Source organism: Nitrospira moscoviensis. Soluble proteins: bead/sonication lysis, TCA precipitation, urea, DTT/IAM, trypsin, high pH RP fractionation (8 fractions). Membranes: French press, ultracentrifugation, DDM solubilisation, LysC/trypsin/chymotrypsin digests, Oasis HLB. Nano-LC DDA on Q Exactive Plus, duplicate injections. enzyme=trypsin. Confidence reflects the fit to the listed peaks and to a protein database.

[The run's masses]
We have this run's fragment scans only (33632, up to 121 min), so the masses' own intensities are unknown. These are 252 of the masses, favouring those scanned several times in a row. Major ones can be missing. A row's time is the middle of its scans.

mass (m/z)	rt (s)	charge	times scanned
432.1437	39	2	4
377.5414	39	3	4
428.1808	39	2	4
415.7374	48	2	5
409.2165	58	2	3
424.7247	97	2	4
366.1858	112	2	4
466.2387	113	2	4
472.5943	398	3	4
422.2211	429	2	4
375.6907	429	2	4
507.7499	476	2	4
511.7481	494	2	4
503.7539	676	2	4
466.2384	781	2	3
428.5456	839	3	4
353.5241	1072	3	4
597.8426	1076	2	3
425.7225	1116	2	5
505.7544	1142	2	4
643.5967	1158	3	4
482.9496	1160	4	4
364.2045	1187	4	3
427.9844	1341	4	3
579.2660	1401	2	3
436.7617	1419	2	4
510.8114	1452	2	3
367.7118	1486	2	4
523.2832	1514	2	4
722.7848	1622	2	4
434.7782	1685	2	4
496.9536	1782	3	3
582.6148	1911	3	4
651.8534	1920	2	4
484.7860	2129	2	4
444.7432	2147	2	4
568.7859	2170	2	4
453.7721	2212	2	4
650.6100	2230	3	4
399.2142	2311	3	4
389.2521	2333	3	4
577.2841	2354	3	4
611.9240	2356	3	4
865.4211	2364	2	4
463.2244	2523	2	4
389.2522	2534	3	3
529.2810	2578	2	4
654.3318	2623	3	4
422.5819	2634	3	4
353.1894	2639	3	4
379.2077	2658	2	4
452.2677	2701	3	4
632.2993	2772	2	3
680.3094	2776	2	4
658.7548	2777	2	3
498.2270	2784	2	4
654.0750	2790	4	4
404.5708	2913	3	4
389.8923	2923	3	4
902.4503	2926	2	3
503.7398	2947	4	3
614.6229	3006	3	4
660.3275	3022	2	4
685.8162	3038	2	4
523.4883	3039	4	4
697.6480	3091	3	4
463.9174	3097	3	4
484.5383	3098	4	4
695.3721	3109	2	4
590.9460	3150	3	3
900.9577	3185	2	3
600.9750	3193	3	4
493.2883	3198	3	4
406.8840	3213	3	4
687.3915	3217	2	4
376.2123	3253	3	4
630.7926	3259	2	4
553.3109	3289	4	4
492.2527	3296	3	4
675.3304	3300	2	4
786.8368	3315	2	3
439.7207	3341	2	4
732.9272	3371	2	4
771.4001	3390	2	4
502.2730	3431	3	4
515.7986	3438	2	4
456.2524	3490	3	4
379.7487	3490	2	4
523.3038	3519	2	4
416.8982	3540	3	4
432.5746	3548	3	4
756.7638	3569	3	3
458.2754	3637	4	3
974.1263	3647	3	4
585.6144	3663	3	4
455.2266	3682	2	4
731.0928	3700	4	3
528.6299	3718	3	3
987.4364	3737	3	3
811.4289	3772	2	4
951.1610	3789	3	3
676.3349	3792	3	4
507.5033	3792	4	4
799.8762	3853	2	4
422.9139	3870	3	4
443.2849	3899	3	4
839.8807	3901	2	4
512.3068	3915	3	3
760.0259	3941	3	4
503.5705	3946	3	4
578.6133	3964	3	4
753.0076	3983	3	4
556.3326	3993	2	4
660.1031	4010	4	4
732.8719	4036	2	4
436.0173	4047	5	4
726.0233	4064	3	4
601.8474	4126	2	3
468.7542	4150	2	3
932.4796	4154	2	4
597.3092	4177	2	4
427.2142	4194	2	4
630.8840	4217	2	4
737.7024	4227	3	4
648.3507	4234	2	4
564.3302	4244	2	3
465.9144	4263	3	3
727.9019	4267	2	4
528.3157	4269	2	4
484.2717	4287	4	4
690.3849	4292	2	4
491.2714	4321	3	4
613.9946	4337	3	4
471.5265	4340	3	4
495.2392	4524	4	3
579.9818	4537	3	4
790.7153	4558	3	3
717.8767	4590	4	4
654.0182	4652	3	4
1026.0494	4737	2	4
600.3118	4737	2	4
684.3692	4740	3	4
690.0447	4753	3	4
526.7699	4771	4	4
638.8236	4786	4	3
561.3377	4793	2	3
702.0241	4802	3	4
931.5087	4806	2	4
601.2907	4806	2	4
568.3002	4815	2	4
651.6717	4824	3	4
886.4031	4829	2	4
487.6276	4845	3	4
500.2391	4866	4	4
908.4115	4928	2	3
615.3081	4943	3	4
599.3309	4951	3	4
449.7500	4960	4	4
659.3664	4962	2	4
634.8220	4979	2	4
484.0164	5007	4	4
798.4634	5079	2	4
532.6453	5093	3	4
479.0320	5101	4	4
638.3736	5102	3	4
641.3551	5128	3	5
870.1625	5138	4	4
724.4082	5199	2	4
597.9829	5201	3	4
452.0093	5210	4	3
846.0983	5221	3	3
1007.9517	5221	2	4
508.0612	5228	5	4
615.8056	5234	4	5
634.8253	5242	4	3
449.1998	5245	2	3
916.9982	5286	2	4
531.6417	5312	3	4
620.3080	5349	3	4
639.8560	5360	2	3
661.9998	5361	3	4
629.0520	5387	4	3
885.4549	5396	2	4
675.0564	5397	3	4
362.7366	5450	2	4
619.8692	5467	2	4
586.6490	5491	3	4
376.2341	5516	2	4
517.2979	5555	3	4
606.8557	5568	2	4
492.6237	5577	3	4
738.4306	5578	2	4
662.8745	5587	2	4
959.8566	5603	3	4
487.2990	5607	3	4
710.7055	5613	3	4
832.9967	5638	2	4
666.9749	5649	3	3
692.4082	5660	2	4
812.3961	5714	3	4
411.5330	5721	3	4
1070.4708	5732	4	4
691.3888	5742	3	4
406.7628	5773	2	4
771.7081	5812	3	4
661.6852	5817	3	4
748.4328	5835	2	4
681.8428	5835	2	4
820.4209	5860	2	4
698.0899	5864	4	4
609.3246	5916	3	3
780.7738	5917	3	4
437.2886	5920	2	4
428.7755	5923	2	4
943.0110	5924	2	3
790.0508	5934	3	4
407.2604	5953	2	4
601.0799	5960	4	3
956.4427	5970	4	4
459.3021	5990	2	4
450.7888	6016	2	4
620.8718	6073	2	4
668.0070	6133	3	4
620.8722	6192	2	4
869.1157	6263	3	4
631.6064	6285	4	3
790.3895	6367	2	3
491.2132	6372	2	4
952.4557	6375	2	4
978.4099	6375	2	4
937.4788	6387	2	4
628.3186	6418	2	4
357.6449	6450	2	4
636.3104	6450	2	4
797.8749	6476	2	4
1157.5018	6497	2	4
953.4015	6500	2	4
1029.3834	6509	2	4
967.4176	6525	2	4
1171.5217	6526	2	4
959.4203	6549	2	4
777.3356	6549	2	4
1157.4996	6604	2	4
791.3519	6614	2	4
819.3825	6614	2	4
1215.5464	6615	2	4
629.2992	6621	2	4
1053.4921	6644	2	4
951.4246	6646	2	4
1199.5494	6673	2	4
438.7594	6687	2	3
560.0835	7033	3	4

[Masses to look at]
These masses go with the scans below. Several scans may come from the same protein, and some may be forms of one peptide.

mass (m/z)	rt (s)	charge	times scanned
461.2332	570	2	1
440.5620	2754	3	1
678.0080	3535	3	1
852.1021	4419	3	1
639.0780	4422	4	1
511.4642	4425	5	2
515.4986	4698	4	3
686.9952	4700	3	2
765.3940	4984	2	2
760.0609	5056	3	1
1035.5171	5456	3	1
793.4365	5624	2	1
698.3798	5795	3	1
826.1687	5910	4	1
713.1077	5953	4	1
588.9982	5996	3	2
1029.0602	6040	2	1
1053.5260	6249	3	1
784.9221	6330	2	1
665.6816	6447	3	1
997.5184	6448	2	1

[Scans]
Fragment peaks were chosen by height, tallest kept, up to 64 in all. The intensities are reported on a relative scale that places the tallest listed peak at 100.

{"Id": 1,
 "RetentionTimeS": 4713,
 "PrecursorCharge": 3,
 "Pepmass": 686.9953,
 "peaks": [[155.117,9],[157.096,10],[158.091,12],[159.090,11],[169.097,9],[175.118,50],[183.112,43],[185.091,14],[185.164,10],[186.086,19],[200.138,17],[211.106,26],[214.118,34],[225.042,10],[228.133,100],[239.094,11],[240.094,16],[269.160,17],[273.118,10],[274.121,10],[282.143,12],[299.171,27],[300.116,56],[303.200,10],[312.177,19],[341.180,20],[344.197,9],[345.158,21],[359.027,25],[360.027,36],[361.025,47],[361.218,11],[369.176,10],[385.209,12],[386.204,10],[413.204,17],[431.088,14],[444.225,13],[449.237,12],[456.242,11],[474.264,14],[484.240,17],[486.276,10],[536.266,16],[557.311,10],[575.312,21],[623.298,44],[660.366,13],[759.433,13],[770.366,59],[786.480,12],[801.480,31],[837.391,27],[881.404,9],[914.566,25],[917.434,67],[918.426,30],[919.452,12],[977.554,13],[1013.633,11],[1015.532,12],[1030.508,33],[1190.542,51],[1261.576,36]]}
Interpreted peaks: internal-SP-CO at 157.096, y1-NH3+ at 158.091, y1+ at 175.118, internal-SP at 185.091, internal-NA at 186.086, a2+ at 200.138, b2-NH3+ at 211.106, b2+ at 228.133, internal-NAS at 273.118, internal-C(+57.02)L at 274.121, b3-NH3+ at 282.143, b3+ at 299.171, internal-PSD at 300.116, y2+ at 312.177, internal-LAC(+57.02) at 345.158, b4-NH3+ at 369.176, b4+ at 386.204, internal-PSDL at 413.204, y3+ at 449.237, internal-PSDLA at 484.240, y4+ at 536.266, y5+ at 623.298, y6+ at 770.366, y14++ at 837.391, y7+ at 917.434, y8+ at 1030.508, y9+ at 1190.542, y10+ at 1261.576
Rank 1: LNASPSDLAC(+57.02)LFFSSHHR, 0.99

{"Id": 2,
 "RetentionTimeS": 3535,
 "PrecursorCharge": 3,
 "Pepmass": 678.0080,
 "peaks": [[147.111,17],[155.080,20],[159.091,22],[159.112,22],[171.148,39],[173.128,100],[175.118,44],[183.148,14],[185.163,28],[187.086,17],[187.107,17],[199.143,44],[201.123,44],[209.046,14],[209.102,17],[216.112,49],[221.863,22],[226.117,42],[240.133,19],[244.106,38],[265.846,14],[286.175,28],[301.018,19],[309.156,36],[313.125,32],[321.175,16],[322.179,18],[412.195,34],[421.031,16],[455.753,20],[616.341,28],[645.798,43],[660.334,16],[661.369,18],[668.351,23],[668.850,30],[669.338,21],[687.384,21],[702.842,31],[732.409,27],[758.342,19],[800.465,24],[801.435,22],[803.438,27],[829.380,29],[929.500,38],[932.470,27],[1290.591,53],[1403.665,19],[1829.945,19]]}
Interpreted peaks: immonium W at 159.091, y1+ at 175.118, a2+ at 216.112, b2+ at 244.106, internal-SVV at 286.175, b3-H2O+ at 313.125, y5-H2O++ at 322.179, b4-H2O+ at 412.195, y12++ at 645.798, y5+ at 661.369, y6+ at 732.409, y7+ at 803.438, y8+ at 932.470, y12+ at 1290.591, y13+ at 1403.665
Rank 1: GWSVVVIGGDEEAAEKTQR selected as M+1, 0.90

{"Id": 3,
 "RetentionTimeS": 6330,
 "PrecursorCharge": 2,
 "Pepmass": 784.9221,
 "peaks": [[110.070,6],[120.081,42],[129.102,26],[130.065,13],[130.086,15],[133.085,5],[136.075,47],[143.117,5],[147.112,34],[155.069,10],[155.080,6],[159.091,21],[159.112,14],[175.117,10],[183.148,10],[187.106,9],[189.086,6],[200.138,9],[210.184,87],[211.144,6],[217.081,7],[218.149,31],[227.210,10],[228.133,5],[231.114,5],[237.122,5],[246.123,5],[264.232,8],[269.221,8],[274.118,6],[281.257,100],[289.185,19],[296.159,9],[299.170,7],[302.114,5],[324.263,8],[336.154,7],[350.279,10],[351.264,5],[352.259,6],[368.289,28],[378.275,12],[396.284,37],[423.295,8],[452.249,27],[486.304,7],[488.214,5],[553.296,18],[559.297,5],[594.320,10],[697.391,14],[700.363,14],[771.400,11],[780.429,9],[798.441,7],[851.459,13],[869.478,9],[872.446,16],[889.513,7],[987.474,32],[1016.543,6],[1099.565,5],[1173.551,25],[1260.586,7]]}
Interpreted peaks: y1-H2O+ at 129.102, y1-NH3+ at 130.086, y1+ at 147.112, a2+ at 155.080, b3+ at 296.159, y5-NH3+ at 559.297, b6+ at 594.320
Rank 1: (-17.03)-QALANLLTNAVQAMK, 0.60

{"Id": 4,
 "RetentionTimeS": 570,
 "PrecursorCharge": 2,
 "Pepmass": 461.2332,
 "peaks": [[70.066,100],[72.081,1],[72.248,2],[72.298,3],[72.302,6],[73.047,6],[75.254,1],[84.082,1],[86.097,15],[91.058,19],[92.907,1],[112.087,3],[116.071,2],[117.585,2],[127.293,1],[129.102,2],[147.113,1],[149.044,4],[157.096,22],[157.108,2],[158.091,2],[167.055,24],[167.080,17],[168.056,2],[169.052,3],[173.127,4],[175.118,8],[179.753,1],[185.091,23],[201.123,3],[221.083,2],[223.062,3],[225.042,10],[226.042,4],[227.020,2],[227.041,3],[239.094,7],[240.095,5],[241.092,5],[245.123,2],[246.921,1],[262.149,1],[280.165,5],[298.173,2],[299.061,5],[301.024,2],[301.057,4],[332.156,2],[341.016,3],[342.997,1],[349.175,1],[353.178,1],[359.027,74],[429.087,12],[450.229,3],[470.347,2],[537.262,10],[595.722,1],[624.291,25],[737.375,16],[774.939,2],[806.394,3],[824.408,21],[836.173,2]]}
Interpreted peaks: immonium P at 70.066, immonium L/I at 86.097, immonium R-NH3 at 112.087, a2+ at 157.096, y1-H2O+ at 157.108, y1-NH3+ at 158.091, b2-H2O+ at 167.080, internal-SL-CO at 173.127, y1+ at 175.118, b2+ at 185.091, internal-SL at 201.123, y2-NH3+ at 245.123, y2+ at 262.149, b3-H2O+ at 280.165, b3+ at 298.173, y3-NH3+ at 332.156, y4+ at 450.229, y5+ at 537.262, y6+ at 624.291, y7+ at 737.375, y8-H2O+ at 806.394, y8+ at 824.408
Rank 1: PSLSSTSSR, 0.99

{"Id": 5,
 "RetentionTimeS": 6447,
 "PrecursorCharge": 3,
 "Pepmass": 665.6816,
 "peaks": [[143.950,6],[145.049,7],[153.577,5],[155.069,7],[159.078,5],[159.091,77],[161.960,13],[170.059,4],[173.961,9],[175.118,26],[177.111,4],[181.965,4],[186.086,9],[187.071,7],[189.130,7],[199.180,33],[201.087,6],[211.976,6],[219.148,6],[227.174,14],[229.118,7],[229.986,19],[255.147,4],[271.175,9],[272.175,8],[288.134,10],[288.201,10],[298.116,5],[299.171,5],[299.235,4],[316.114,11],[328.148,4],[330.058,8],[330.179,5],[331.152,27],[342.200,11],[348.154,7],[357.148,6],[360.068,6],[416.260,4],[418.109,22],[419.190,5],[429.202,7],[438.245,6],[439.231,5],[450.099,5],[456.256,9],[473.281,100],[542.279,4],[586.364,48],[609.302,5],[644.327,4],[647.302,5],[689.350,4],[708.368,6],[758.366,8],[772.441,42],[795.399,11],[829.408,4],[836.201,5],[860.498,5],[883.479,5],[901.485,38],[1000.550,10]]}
Interpreted peaks: internal-AS at 159.078, immonium W at 159.091, y1+ at 175.118, internal-GQ at 186.086, internal-DA at 187.071, a2+ at 199.180, internal-AE at 201.087, b2+ at 227.174, internal-LD at 229.118, y2-NH3+ at 271.175, y2+ at 288.201, internal-LGQ at 299.171, internal-DAE at 316.114, b3+ at 342.200, internal-AEF at 348.154, y3+ at 416.260, internal-AEFA at 419.190, y4-NH3+ at 456.256, y4+ at 473.281, b5+ at 542.279, y5+ at 586.364, b6+ at 689.350, y6+ at 772.441, b8-H2O+ at 829.408, y7-H2O+ at 883.479, y7+ at 901.485, y8+ at 1000.550
Rank 1: ILDAEFASFVEWLGQLR selected as M+1, 0.99

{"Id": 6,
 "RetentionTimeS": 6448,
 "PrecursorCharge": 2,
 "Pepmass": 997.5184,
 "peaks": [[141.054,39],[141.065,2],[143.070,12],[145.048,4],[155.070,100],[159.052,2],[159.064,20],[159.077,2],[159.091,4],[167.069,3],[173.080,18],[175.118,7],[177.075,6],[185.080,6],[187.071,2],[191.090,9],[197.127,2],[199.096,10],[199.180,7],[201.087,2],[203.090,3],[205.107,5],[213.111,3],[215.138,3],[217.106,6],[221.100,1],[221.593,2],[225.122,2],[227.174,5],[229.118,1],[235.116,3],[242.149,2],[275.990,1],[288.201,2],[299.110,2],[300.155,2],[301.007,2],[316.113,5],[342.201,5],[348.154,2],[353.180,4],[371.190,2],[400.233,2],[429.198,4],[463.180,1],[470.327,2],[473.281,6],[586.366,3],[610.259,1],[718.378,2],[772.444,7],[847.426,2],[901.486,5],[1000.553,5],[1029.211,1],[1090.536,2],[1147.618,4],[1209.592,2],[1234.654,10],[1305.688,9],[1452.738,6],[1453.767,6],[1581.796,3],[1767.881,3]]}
Interpreted peaks: immonium W at 159.091, y1+ at 175.118, a2+ at 199.180, b2+ at 227.174, y2+ at 288.201, internal-LDA at 300.155, internal-DAE at 316.113, b3+ at 342.201, internal-AEF at 348.154, internal-LDAE at 429.198, internal-DAEF at 463.180, y4+ at 473.281, y5+ at 586.366, y6+ at 772.444, y7+ at 901.486, y8+ at 1000.553, y9+ at 1147.618, y10+ at 1234.654, y11+ at 1305.688, y13+ at 1581.796
Rank 1: ILDAEFASFVEWLGQLR, 0.99

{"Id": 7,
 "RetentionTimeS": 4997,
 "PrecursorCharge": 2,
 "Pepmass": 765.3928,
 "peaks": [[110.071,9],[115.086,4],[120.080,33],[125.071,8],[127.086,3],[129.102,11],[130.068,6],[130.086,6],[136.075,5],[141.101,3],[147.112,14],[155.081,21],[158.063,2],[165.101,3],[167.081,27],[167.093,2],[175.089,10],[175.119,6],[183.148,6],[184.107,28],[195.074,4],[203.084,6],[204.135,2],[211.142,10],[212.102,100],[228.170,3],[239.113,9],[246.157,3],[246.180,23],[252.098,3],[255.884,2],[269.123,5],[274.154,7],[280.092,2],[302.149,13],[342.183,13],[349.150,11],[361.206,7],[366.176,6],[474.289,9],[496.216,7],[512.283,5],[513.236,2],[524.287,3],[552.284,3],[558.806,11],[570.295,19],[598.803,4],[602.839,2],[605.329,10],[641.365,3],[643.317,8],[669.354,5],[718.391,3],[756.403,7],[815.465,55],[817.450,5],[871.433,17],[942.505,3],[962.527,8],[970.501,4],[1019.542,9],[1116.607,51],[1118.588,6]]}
Interpreted peaks: immonium F at 120.080, y1-H2O+ at 129.102, y1-NH3+ at 130.086, y1+ at 147.112, a2+ at 175.089, b2+ at 203.084, y2-H2O+ at 228.170, y2+ at 246.180, internal-NPG at 269.123, internal-PGF at 302.149, internal-PLM at 342.183, y3+ at 361.206, internal-PNPG at 366.176, y4+ at 474.289, internal-PGFPL at 512.283, y10++ at 558.806, internal-PLMLD at 570.295, y5+ at 605.329, y7+ at 815.465, y8+ at 962.527, y10+ at 1116.607
Rank 1: MAPNPGFPLMLDVK, 0.99

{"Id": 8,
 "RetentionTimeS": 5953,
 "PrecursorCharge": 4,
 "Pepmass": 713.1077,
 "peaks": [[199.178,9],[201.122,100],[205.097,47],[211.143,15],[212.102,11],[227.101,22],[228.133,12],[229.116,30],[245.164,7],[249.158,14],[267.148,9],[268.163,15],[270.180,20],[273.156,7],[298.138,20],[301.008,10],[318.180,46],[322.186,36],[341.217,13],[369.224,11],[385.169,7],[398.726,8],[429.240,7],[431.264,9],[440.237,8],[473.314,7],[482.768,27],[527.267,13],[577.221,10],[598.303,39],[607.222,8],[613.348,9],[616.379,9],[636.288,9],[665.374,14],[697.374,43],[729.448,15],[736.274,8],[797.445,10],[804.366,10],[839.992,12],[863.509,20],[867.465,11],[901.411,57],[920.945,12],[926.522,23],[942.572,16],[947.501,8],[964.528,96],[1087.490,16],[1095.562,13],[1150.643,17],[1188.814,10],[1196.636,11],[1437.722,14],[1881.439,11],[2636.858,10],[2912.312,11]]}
Interpreted peaks: b2+ at 205.097, internal-PAV at 268.163, internal-AVV at 270.180, internal-PEA at 298.138, b3+ at 318.180, y10+++ at 322.186, internal-AVVA at 341.217, internal-PEAS at 385.169, y8++ at 398.726, b4+ at 431.264, y4+ at 440.237, y10++ at 482.768, y5+ at 527.267, y6+ at 598.303, y7+ at 697.374, y9+ at 867.465, y10-NH3+ at 947.501, y10+ at 964.528, y11+ at 1095.562
Rank 1: GFLLWSVDYPEASSVTMPAVVASGHAR selected as M+2, 0.90

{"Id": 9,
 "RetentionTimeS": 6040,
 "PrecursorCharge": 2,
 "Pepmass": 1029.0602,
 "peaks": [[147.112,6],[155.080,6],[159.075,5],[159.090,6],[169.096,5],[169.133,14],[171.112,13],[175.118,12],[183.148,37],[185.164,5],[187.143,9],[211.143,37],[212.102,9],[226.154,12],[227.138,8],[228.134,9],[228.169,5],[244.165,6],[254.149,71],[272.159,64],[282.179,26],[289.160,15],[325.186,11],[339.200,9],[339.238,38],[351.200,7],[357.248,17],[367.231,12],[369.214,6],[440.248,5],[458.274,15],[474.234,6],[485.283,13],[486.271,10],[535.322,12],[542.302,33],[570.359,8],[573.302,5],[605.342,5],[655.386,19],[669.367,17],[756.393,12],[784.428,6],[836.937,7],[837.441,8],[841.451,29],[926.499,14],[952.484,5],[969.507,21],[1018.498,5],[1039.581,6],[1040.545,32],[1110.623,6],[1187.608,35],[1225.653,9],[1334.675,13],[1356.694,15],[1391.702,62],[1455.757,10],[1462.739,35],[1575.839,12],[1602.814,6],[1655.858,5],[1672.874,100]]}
Interpreted peaks: internal-GP at 155.080, internal-GT at 159.075, b2+ at 171.112, y1+ at 175.118, internal-IP-CO at 183.148, internal-IP at 211.143, a3+ at 244.165, b3-H2O+ at 254.149, b3+ at 272.159, internal-PLA at 282.179, y3+ at 289.160, internal-PLAG at 339.200, b4-H2O+ at 367.231, internal-GTIP at 369.214, y5+ at 485.283, internal-PLAGF at 486.271, y6+ at 542.302, y7+ at 655.386, y8+ at 784.428, y17++ at 836.937, y17++ isotope at 837.441, y9+ at 841.451, y10-NH3+ at 952.484, y10+ at 969.507, y11+ at 1040.545, y12+ at 1187.608, y13+ at 1334.675, y14+ at 1391.702, y15+ at 1462.739, y17-NH3+ at 1655.858, y17+ at 1672.874
Rank 1: LGTIPLAGFFAQGEIGPVGGR, 0.99

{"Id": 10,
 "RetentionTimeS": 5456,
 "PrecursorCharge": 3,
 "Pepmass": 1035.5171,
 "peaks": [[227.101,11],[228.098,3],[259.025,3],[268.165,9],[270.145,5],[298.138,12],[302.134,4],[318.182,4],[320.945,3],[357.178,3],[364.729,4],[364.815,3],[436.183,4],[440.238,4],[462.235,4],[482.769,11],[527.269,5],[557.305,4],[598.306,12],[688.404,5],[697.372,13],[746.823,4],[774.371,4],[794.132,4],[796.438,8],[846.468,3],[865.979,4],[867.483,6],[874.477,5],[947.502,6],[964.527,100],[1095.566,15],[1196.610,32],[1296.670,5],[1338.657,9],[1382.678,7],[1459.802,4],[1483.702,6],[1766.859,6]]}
Interpreted peaks: internal-PE at 227.101, internal-PAV at 268.165, b3-NH3+ at 298.138, internal-SVD at 302.134, internal-GFL at 318.182, y4+ at 440.238, b4+ at 462.235, y10++ at 482.769, y5+ at 527.269, b5-H2O+ at 557.305, y6+ at 598.306, b6+ at 688.404, y7+ at 697.372, b13-NH3++ at 774.371, y8+ at 796.438, y9+ at 867.483, b7+ at 874.477, y10-NH3+ at 947.502, y10+ at 964.527, y11+ at 1095.566, y12+ at 1196.610, b11+ at 1338.657, y18+ at 1766.859
Rank 1: EKGFLLWSVDYPEASSVTMPAVVASGHAR, 0.90

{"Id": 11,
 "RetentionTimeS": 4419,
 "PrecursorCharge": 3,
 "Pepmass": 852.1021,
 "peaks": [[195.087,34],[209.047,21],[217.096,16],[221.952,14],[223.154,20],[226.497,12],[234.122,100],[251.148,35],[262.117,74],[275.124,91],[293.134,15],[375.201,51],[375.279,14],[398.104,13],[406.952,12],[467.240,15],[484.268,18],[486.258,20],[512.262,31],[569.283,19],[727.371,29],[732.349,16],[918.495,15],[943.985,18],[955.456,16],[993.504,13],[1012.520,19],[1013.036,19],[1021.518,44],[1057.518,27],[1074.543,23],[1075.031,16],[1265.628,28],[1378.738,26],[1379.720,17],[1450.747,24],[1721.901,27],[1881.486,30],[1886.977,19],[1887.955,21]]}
Interpreted peaks: internal-HG at 195.087, internal-LH-CO at 223.154, a2+ at 234.122, internal-LH at 251.148, b2+ at 262.117, y2-H2O+ at 275.124, y2+ at 293.134, b3+ at 375.201, a4+ at 484.268, b4+ at 512.262, b5+ at 569.283, b6+ at 732.349, y8+ at 918.495, y19-H2O++ at 1012.520, y19++ at 1021.518, b20++ at 1074.543, y11+ at 1265.628, y12+ at 1378.738
Rank 1: NFLHGYTASLAIFAERPTGTIHH selected as M+1, 0.90

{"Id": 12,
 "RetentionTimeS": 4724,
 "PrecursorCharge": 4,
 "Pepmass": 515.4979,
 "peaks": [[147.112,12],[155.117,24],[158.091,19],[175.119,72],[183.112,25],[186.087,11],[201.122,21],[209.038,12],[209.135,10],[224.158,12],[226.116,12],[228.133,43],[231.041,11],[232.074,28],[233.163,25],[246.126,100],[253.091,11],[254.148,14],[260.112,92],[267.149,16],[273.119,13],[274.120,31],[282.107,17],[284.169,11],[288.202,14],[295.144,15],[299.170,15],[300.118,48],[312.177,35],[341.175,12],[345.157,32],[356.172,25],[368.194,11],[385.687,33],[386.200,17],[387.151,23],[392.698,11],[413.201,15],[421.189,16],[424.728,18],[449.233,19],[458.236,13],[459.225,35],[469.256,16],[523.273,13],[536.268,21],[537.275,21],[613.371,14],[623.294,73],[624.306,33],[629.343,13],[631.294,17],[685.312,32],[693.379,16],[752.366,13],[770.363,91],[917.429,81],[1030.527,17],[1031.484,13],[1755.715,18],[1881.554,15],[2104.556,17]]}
Same neutral mass as scan 1, at another charge and at about the same time. Recurring here: scan 1's y1+, y2+, y3+, y4+, y5+, y6+, y7+ and y8+.
Interpreted peaks: y1-NH3+ at 158.091, y1+ at 175.119, internal-NA at 186.087, b2+ at 228.133, internal-AC(+57.02) at 232.074, internal-C(+57.02)L-CO at 246.126, internal-FF-CO at 267.149, internal-NAS at 273.119, internal-C(+57.02)L at 274.120, internal-PSD-H2O at 282.107, internal-FF at 295.144, b3+ at 299.170, internal-PSD at 300.118, y2+ at 312.177, internal-LAC(+57.02) at 345.157, b4-H2O+ at 368.194, y6++ at 385.687, b4+ at 386.200, internal-SPSD at 387.151, internal-PSDL at 413.201, internal-C(+57.02)LF at 421.189, y3+ at 449.233, y7++ at 459.225, y4+ at 536.268, y5+ at 623.294, y10++ at 631.294, b7+ at 685.312, y6-H2O+ at 752.366, y6+ at 770.363, y7+ at 917.429, y8+ at 1030.527
Rank 1: LNASPSDLAC(+57.02)LFFSSHHR, 0.99

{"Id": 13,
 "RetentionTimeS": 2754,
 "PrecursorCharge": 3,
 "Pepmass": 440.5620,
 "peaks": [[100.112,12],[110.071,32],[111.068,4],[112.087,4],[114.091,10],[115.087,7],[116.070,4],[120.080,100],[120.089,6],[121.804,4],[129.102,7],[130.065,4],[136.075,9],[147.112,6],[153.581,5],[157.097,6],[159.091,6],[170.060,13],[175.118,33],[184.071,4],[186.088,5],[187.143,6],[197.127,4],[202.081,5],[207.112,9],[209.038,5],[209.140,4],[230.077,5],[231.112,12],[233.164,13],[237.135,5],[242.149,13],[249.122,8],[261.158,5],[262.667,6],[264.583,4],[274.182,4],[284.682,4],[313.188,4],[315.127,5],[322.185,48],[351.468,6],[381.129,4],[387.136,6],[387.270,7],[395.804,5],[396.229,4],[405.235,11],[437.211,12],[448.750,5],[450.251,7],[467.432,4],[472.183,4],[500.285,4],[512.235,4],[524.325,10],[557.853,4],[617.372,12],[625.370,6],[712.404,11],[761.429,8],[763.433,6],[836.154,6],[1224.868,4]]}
Interpreted peaks: immonium H at 110.071, immonium R-NH3 at 112.087, immonium F at 120.080, y1+ at 175.118, a2+ at 249.122, y4++ at 262.667, y5++ at 313.188, y3+ at 387.270, y7-H2O++ at 396.229, y7++ at 405.235, y8++ at 448.750, y4+ at 524.325, y5+ at 625.370, y6+ at 712.404
Rank 1: EFFSPSTHVIR, 0.99

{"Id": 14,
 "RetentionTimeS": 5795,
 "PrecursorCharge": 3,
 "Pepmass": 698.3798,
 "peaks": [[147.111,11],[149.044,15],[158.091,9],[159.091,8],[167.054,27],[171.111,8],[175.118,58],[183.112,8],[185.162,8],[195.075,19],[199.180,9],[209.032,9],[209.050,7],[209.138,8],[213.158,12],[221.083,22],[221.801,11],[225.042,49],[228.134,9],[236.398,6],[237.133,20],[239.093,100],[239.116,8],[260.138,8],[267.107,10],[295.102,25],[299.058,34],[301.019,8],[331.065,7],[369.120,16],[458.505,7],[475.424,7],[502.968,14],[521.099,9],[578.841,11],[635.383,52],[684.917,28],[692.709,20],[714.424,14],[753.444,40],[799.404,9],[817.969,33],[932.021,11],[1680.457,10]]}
Interpreted peaks: y1-NH3+ at 158.091, y1+ at 175.118, y10++ at 578.841, y11++ at 635.383, y12++ at 684.917, p-NH3+++ at 692.709, y13++ at 753.444, y14++ at 817.969, y16++ at 932.021
Rank 1: ETDLEHVILVLNTIRGDR, 0.90

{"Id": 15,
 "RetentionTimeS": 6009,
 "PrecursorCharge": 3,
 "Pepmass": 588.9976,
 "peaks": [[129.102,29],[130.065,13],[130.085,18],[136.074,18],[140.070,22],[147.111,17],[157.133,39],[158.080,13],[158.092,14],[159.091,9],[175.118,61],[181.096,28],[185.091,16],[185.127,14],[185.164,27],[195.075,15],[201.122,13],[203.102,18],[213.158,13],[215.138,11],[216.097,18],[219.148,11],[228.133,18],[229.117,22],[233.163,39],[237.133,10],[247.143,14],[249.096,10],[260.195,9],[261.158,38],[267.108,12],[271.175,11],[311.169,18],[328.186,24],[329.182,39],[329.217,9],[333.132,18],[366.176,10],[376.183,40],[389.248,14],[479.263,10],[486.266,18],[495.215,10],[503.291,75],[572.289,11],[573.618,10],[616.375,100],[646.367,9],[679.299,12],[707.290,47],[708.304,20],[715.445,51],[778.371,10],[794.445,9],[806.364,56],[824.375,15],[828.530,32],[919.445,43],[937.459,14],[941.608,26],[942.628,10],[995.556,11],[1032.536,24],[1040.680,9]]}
Interpreted peaks: y1-NH3+ at 158.092, y1+ at 175.118, internal-VI-CO at 185.164, internal-DL-CO at 201.122, a2+ at 203.102, internal-VI at 213.158, internal-TI at 215.138, internal-NT at 216.097, internal-LN at 228.133, internal-DL at 229.117, internal-HV at 237.133, internal-EH-H2O at 249.096, internal-EH at 267.108, y2-NH3+ at 271.175, internal-LNT-H2O at 311.169, internal-LNT at 329.182, internal-EHV at 366.176, y3+ at 389.248, internal-LEHV at 479.263, y4-NH3+ at 486.266, internal-DLEH at 495.215, y4+ at 503.291, y5+ at 616.375, b6-H2O+ at 707.290, y6+ at 715.445, b7-H2O+ at 806.364, b7+ at 824.375, y7+ at 828.530, b8-H2O+ at 919.445, b8+ at 937.459, y8+ at 941.608, b9-H2O+ at 1032.536, y9+ at 1040.680
Rank 1: ETDLEHVILVLNTIR, 0.99

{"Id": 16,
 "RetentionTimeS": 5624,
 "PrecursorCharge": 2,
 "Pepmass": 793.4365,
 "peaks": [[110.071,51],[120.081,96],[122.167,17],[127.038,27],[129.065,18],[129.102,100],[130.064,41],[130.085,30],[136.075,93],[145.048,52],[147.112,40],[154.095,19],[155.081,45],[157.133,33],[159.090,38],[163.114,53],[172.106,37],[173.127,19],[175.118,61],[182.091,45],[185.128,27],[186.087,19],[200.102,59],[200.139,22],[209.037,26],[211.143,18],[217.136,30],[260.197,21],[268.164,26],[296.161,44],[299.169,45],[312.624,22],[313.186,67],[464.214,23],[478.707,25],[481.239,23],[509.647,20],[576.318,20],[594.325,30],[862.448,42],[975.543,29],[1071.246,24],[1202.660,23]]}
Interpreted peaks: y1-H2O+ at 129.102, y1-NH3+ at 130.085, y1+ at 147.112, a2+ at 172.106, b2-H2O+ at 182.091, b2+ at 200.102, b3-NH3+ at 296.161, b3+ at 313.186, b5-NH3+ at 481.239, y5+ at 576.318, b6-NH3+ at 594.325, y8+ at 862.448, y9+ at 975.543, y11+ at 1202.660
Rank 1: QALANLLTNAVQAMK, 0.99

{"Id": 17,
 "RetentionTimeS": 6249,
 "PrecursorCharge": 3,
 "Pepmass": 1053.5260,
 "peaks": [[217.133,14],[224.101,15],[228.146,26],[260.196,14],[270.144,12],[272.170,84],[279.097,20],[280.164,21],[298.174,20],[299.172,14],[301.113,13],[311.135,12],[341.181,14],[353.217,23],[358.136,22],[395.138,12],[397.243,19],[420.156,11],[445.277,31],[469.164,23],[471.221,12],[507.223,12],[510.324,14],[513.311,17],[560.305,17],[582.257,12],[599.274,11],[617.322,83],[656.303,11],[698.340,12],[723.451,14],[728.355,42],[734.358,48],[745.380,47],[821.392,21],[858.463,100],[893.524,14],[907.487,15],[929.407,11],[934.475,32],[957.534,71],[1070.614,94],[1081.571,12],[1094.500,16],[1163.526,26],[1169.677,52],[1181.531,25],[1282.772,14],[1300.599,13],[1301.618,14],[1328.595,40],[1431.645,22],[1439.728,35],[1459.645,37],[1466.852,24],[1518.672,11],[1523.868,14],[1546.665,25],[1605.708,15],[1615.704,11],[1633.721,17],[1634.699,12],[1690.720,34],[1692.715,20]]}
Interpreted peaks: b2+ at 228.146, y2+ at 260.196, internal-PSL-H2O at 280.164, internal-PSL at 298.174, internal-LQG at 299.172, internal-QGD at 301.113, internal-GDNA at 358.136, internal-C(+57.02)SF at 395.138, internal-PSLV at 397.243, y4+ at 445.277, internal-PFFD at 507.223, internal-PSLVL at 510.324, y5+ at 560.305, b10-H2O++ at 582.257, y6+ at 617.322, b11-NH3++ at 656.303, y7-NH3+ at 728.355, b6+ at 734.358, y7+ at 745.380, b7+ at 821.392, y8+ at 858.463, b17-NH3++ at 929.407, b8+ at 934.475, y9+ at 957.534, y10+ at 1070.614, b9+ at 1094.500, b10-H2O+ at 1163.526, y11+ at 1169.677, b10+ at 1181.531, y12+ at 1282.772, a11+ at 1300.599, b11+ at 1328.595, a12+ at 1431.645, b12+ at 1459.645, y14+ at 1466.852, a13+ at 1518.672, y15+ at 1523.868, b13+ at 1546.665, a14+ at 1605.708, b14-H2O+ at 1615.704, b14+ at 1633.721, b15+ at 1690.720
Rank 1: ARPFFDSLC(+57.02)SFMSSGPSLVLVLQGDNAIK selected as M+2, 0.99

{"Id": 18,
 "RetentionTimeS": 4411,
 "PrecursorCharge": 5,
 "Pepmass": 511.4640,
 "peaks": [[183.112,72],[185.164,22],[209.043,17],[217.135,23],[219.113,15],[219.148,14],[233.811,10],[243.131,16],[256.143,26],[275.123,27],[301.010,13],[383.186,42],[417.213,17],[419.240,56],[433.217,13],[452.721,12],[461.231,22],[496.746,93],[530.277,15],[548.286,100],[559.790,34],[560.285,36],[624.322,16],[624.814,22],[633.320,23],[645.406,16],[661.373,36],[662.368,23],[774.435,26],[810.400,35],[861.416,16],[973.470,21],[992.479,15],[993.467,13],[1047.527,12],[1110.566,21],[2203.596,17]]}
Interpreted peaks: y2-H2O+ at 275.123, b8++ at 452.721, y10++ at 559.790, y11-H2O++ at 624.322, y11-NH3++ at 624.814, y11++ at 633.320, b9-H2O+ at 973.470, y9+ at 1047.527
Rank 1: NFLHGYTASLAIFAERPTGTIHH, 0.60

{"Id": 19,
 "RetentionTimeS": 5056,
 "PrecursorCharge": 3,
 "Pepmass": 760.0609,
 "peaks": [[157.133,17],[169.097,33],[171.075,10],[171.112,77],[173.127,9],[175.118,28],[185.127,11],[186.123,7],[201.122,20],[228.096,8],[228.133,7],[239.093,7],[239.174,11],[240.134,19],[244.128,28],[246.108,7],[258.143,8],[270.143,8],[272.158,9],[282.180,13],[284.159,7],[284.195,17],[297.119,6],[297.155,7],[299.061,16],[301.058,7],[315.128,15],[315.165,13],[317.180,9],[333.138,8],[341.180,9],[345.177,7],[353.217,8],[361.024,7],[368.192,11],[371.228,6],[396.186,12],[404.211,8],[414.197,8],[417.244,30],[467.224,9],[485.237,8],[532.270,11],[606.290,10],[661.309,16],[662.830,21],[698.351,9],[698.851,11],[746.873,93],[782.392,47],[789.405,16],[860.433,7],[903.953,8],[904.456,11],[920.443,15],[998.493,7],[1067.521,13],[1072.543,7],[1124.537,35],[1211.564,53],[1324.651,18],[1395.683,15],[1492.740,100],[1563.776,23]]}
Interpreted peaks: internal-AI-CO at 157.133, internal-AP at 169.097, b2+ at 171.112, internal-IS-CO at 173.127, y1+ at 175.118, internal-AI at 185.127, internal-IS at 201.122, internal-TSG-H2O at 228.096, internal-GVA at 228.133, internal-APA at 240.134, internal-SGV at 244.128, internal-TSG at 246.108, internal-KE at 258.143, internal-AIS at 272.158, internal-PAL at 282.180, b3+ at 284.195, internal-SGVA at 315.165, internal-STSG at 333.138, internal-TSGV at 345.177, b4-H2O+ at 353.217, b4+ at 371.228, y3+ at 417.244, y4+ at 532.270, y10++ at 606.290, y5+ at 661.309, y11++ at 662.830, y12++ at 698.351, y12++ isotope at 698.851, y13++ at 746.873, y14++ at 782.392, y6+ at 789.405, y16++ at 860.433, y17++ at 903.953, y17++ isotope at 904.456, y7+ at 920.443, y8+ at 1067.521, y9+ at 1124.537, y10+ at 1211.564, y11+ at 1324.651, y12+ at 1395.683, y13+ at 1492.740, y14+ at 1563.776
Rank 1: VAISTSGVAPALSGFMKEDLER, 0.99

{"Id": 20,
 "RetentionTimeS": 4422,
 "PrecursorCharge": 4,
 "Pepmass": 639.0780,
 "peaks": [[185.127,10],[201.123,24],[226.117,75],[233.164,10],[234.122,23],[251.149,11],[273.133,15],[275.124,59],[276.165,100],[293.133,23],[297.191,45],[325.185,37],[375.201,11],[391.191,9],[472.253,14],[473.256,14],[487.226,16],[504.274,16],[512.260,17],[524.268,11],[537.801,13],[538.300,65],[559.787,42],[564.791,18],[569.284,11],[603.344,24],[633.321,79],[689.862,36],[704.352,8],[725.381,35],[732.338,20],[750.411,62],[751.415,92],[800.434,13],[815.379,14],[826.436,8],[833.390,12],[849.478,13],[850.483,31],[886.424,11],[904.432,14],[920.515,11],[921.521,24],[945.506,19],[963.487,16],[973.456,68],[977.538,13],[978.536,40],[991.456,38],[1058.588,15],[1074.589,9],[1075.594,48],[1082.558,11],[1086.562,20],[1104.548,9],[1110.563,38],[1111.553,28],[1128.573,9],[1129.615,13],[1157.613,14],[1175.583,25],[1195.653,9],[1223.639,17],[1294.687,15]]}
Interpreted peaks: a2+ at 234.122, y2-H2O+ at 275.124, y2+ at 293.133, b3+ at 375.201, b9-H2O++ at 487.226, b4+ at 512.260, y9++ at 524.268, y10++ at 559.787, b5+ at 569.284, y11++ at 633.321, y12++ at 689.862, a6+ at 704.352, y13++ at 725.381, b6+ at 732.338, b7-H2O+ at 815.379, b7+ at 833.390, b8-H2O+ at 886.424, b8+ at 904.432, b9-H2O+ at 973.456, b9+ at 991.456, b10+ at 1104.548, b11+ at 1175.583
Rank 1: NFLHGYTASLAIFAERPTGTIHH, 0.99
Further peaks fit a co-eluting peptide: SLPGAVFVLDTR, charge 2, m/z 637.86; its peaks: b2+ at 201.123, y2+ at 276.165, y3+ at 391.191, y4+ at 504.274, y5+ at 603.344, y6+ at 750.411, y7+ at 849.478, y8+ at 920.515, y9+ at 977.538, y10+ at 1074.589

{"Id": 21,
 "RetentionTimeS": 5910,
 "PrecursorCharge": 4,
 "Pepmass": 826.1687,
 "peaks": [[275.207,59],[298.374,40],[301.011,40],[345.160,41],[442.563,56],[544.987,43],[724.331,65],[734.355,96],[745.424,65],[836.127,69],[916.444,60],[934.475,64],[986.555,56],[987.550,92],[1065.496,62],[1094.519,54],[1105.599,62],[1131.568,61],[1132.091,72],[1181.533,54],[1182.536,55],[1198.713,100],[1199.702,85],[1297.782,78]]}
Interpreted peaks: y2+ at 275.207, b6+ at 734.355, y7+ at 745.424, b8+ at 934.475, y9+ at 986.555, y9+ isotope at 987.550, b9+ at 1094.519, b10+ at 1181.533, b10+ isotope at 1182.536, y11+ at 1198.713, y12+ at 1297.782
Rank 1: ARPFFDSLC(+57.02)SFM(+15.99)SSGPSLVLVLQGDNAIKK selected as M+1, 0.85

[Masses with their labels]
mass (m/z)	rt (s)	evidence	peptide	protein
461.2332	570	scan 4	PSLSSTSSR	FIST C-domain domain-containing protein (A0A0K2G6V2)
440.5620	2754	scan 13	EFFSPSTHVIR	histidine kinase (A0A0K2GHQ3)
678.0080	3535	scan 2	GWSVVVIGGDEEAAEKTQR selected as M+1	precorrin-2 dehydrogenase (A0A0K2GB39)
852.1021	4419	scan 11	NFLHGYTASLAIFAERPTGTIHH selected as M+1	FIST C-domain domain-containing protein (A0A0K2G6V2)
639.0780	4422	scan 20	NFLHGYTASLAIFAERPTGTIHH	FIST C-domain domain-containing protein (A0A0K2G6V2)
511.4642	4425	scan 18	NFLHGYTASLAIFAERPTGTIHH (uncertain)	FIST C-domain domain-containing protein (A0A0K2G6V2), if the peptide is right
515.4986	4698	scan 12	LNASPSDLAC(+57.02)LFFSSHHR	FIST C-domain domain-containing protein (A0A0K2G6V2)
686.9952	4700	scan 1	LNASPSDLAC(+57.02)LFFSSHHR	FIST C-domain domain-containing protein (A0A0K2G6V2)
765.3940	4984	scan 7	MAPNPGFPLMLDVK	precorrin-2 dehydrogenase (A0A0K2GB39)
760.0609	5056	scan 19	VAISTSGVAPALSGFMKEDLER	precorrin-2 dehydrogenase (A0A0K2GB39)
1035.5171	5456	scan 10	EKGFLLWSVDYPEASSVTMPAVVASGHAR	precorrin-2 dehydrogenase (A0A0K2GB39)
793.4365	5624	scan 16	QALANLLTNAVQAMK	histidine kinase (A0A0K2GHQ3)
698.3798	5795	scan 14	ETDLEHVILVLNTIRGDR	precorrin-2 dehydrogenase (A0A0K2GB39)
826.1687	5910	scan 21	ARPFFDSLC(+57.02)SFM(+15.99)SSGPSLVLVLQGDNAIKK selected as M+1	ndk
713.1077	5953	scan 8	GFLLWSVDYPEASSVTMPAVVASGHAR selected as M+2	precorrin-2 dehydrogenase (A0A0K2GB39)
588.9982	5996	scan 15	ETDLEHVILVLNTIR	precorrin-2 dehydrogenase (A0A0K2GB39)
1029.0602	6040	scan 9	LGTIPLAGFFAQGEIGPVGGR	FIST C-domain domain-containing protein (A0A0K2G6V2)
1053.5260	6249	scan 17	ARPFFDSLC(+57.02)SFMSSGPSLVLVLQGDNAIK selected as M+2	ndk
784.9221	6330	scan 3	(-17.03)-QALANLLTNAVQAMK (uncertain)	histidine kinase (A0A0K2GHQ3), if the peptide is right
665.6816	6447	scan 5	ILDAEFASFVEWLGQLR selected as M+1	precorrin-2 dehydrogenase (A0A0K2GB39)
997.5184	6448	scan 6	ILDAEFASFVEWLGQLR	precorrin-2 dehydrogenase (A0A0K2GB39)

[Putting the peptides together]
- Scans 1, 4, 9, 11, 12 and 20: 4 peptides of FIST C-domain domain-containing protein (NITMOv2_0239, A0A0K2G6V2). These scans cover residues 2-10, 42-59 and 365-408 of its 408 residues. Scan 18 may belong here too.
- Scans 2, 5, 6, 7, 8, 10, 14, 15 and 19: 8 peptides of precorrin-2 dehydrogenase (NITMOv2_1745, A0A0K2GB39). These scans cover residues 1-33, 70-87 and 99-166 of its 217 residues.
- Scans 13 and 16: 2 peptides of histidine kinase (NITMOv2_4093, A0A0K2GHQ3). These scans cover residues 241-251 and 706-720 of its 830 residues. Scan 3 may belong here too.
- Scans 17 and 21: 2 peptides of Nucleoside diphosphate kinase (ndk, A0A0K2GCA5). These scans cover residues 55-84 of its 139 residues.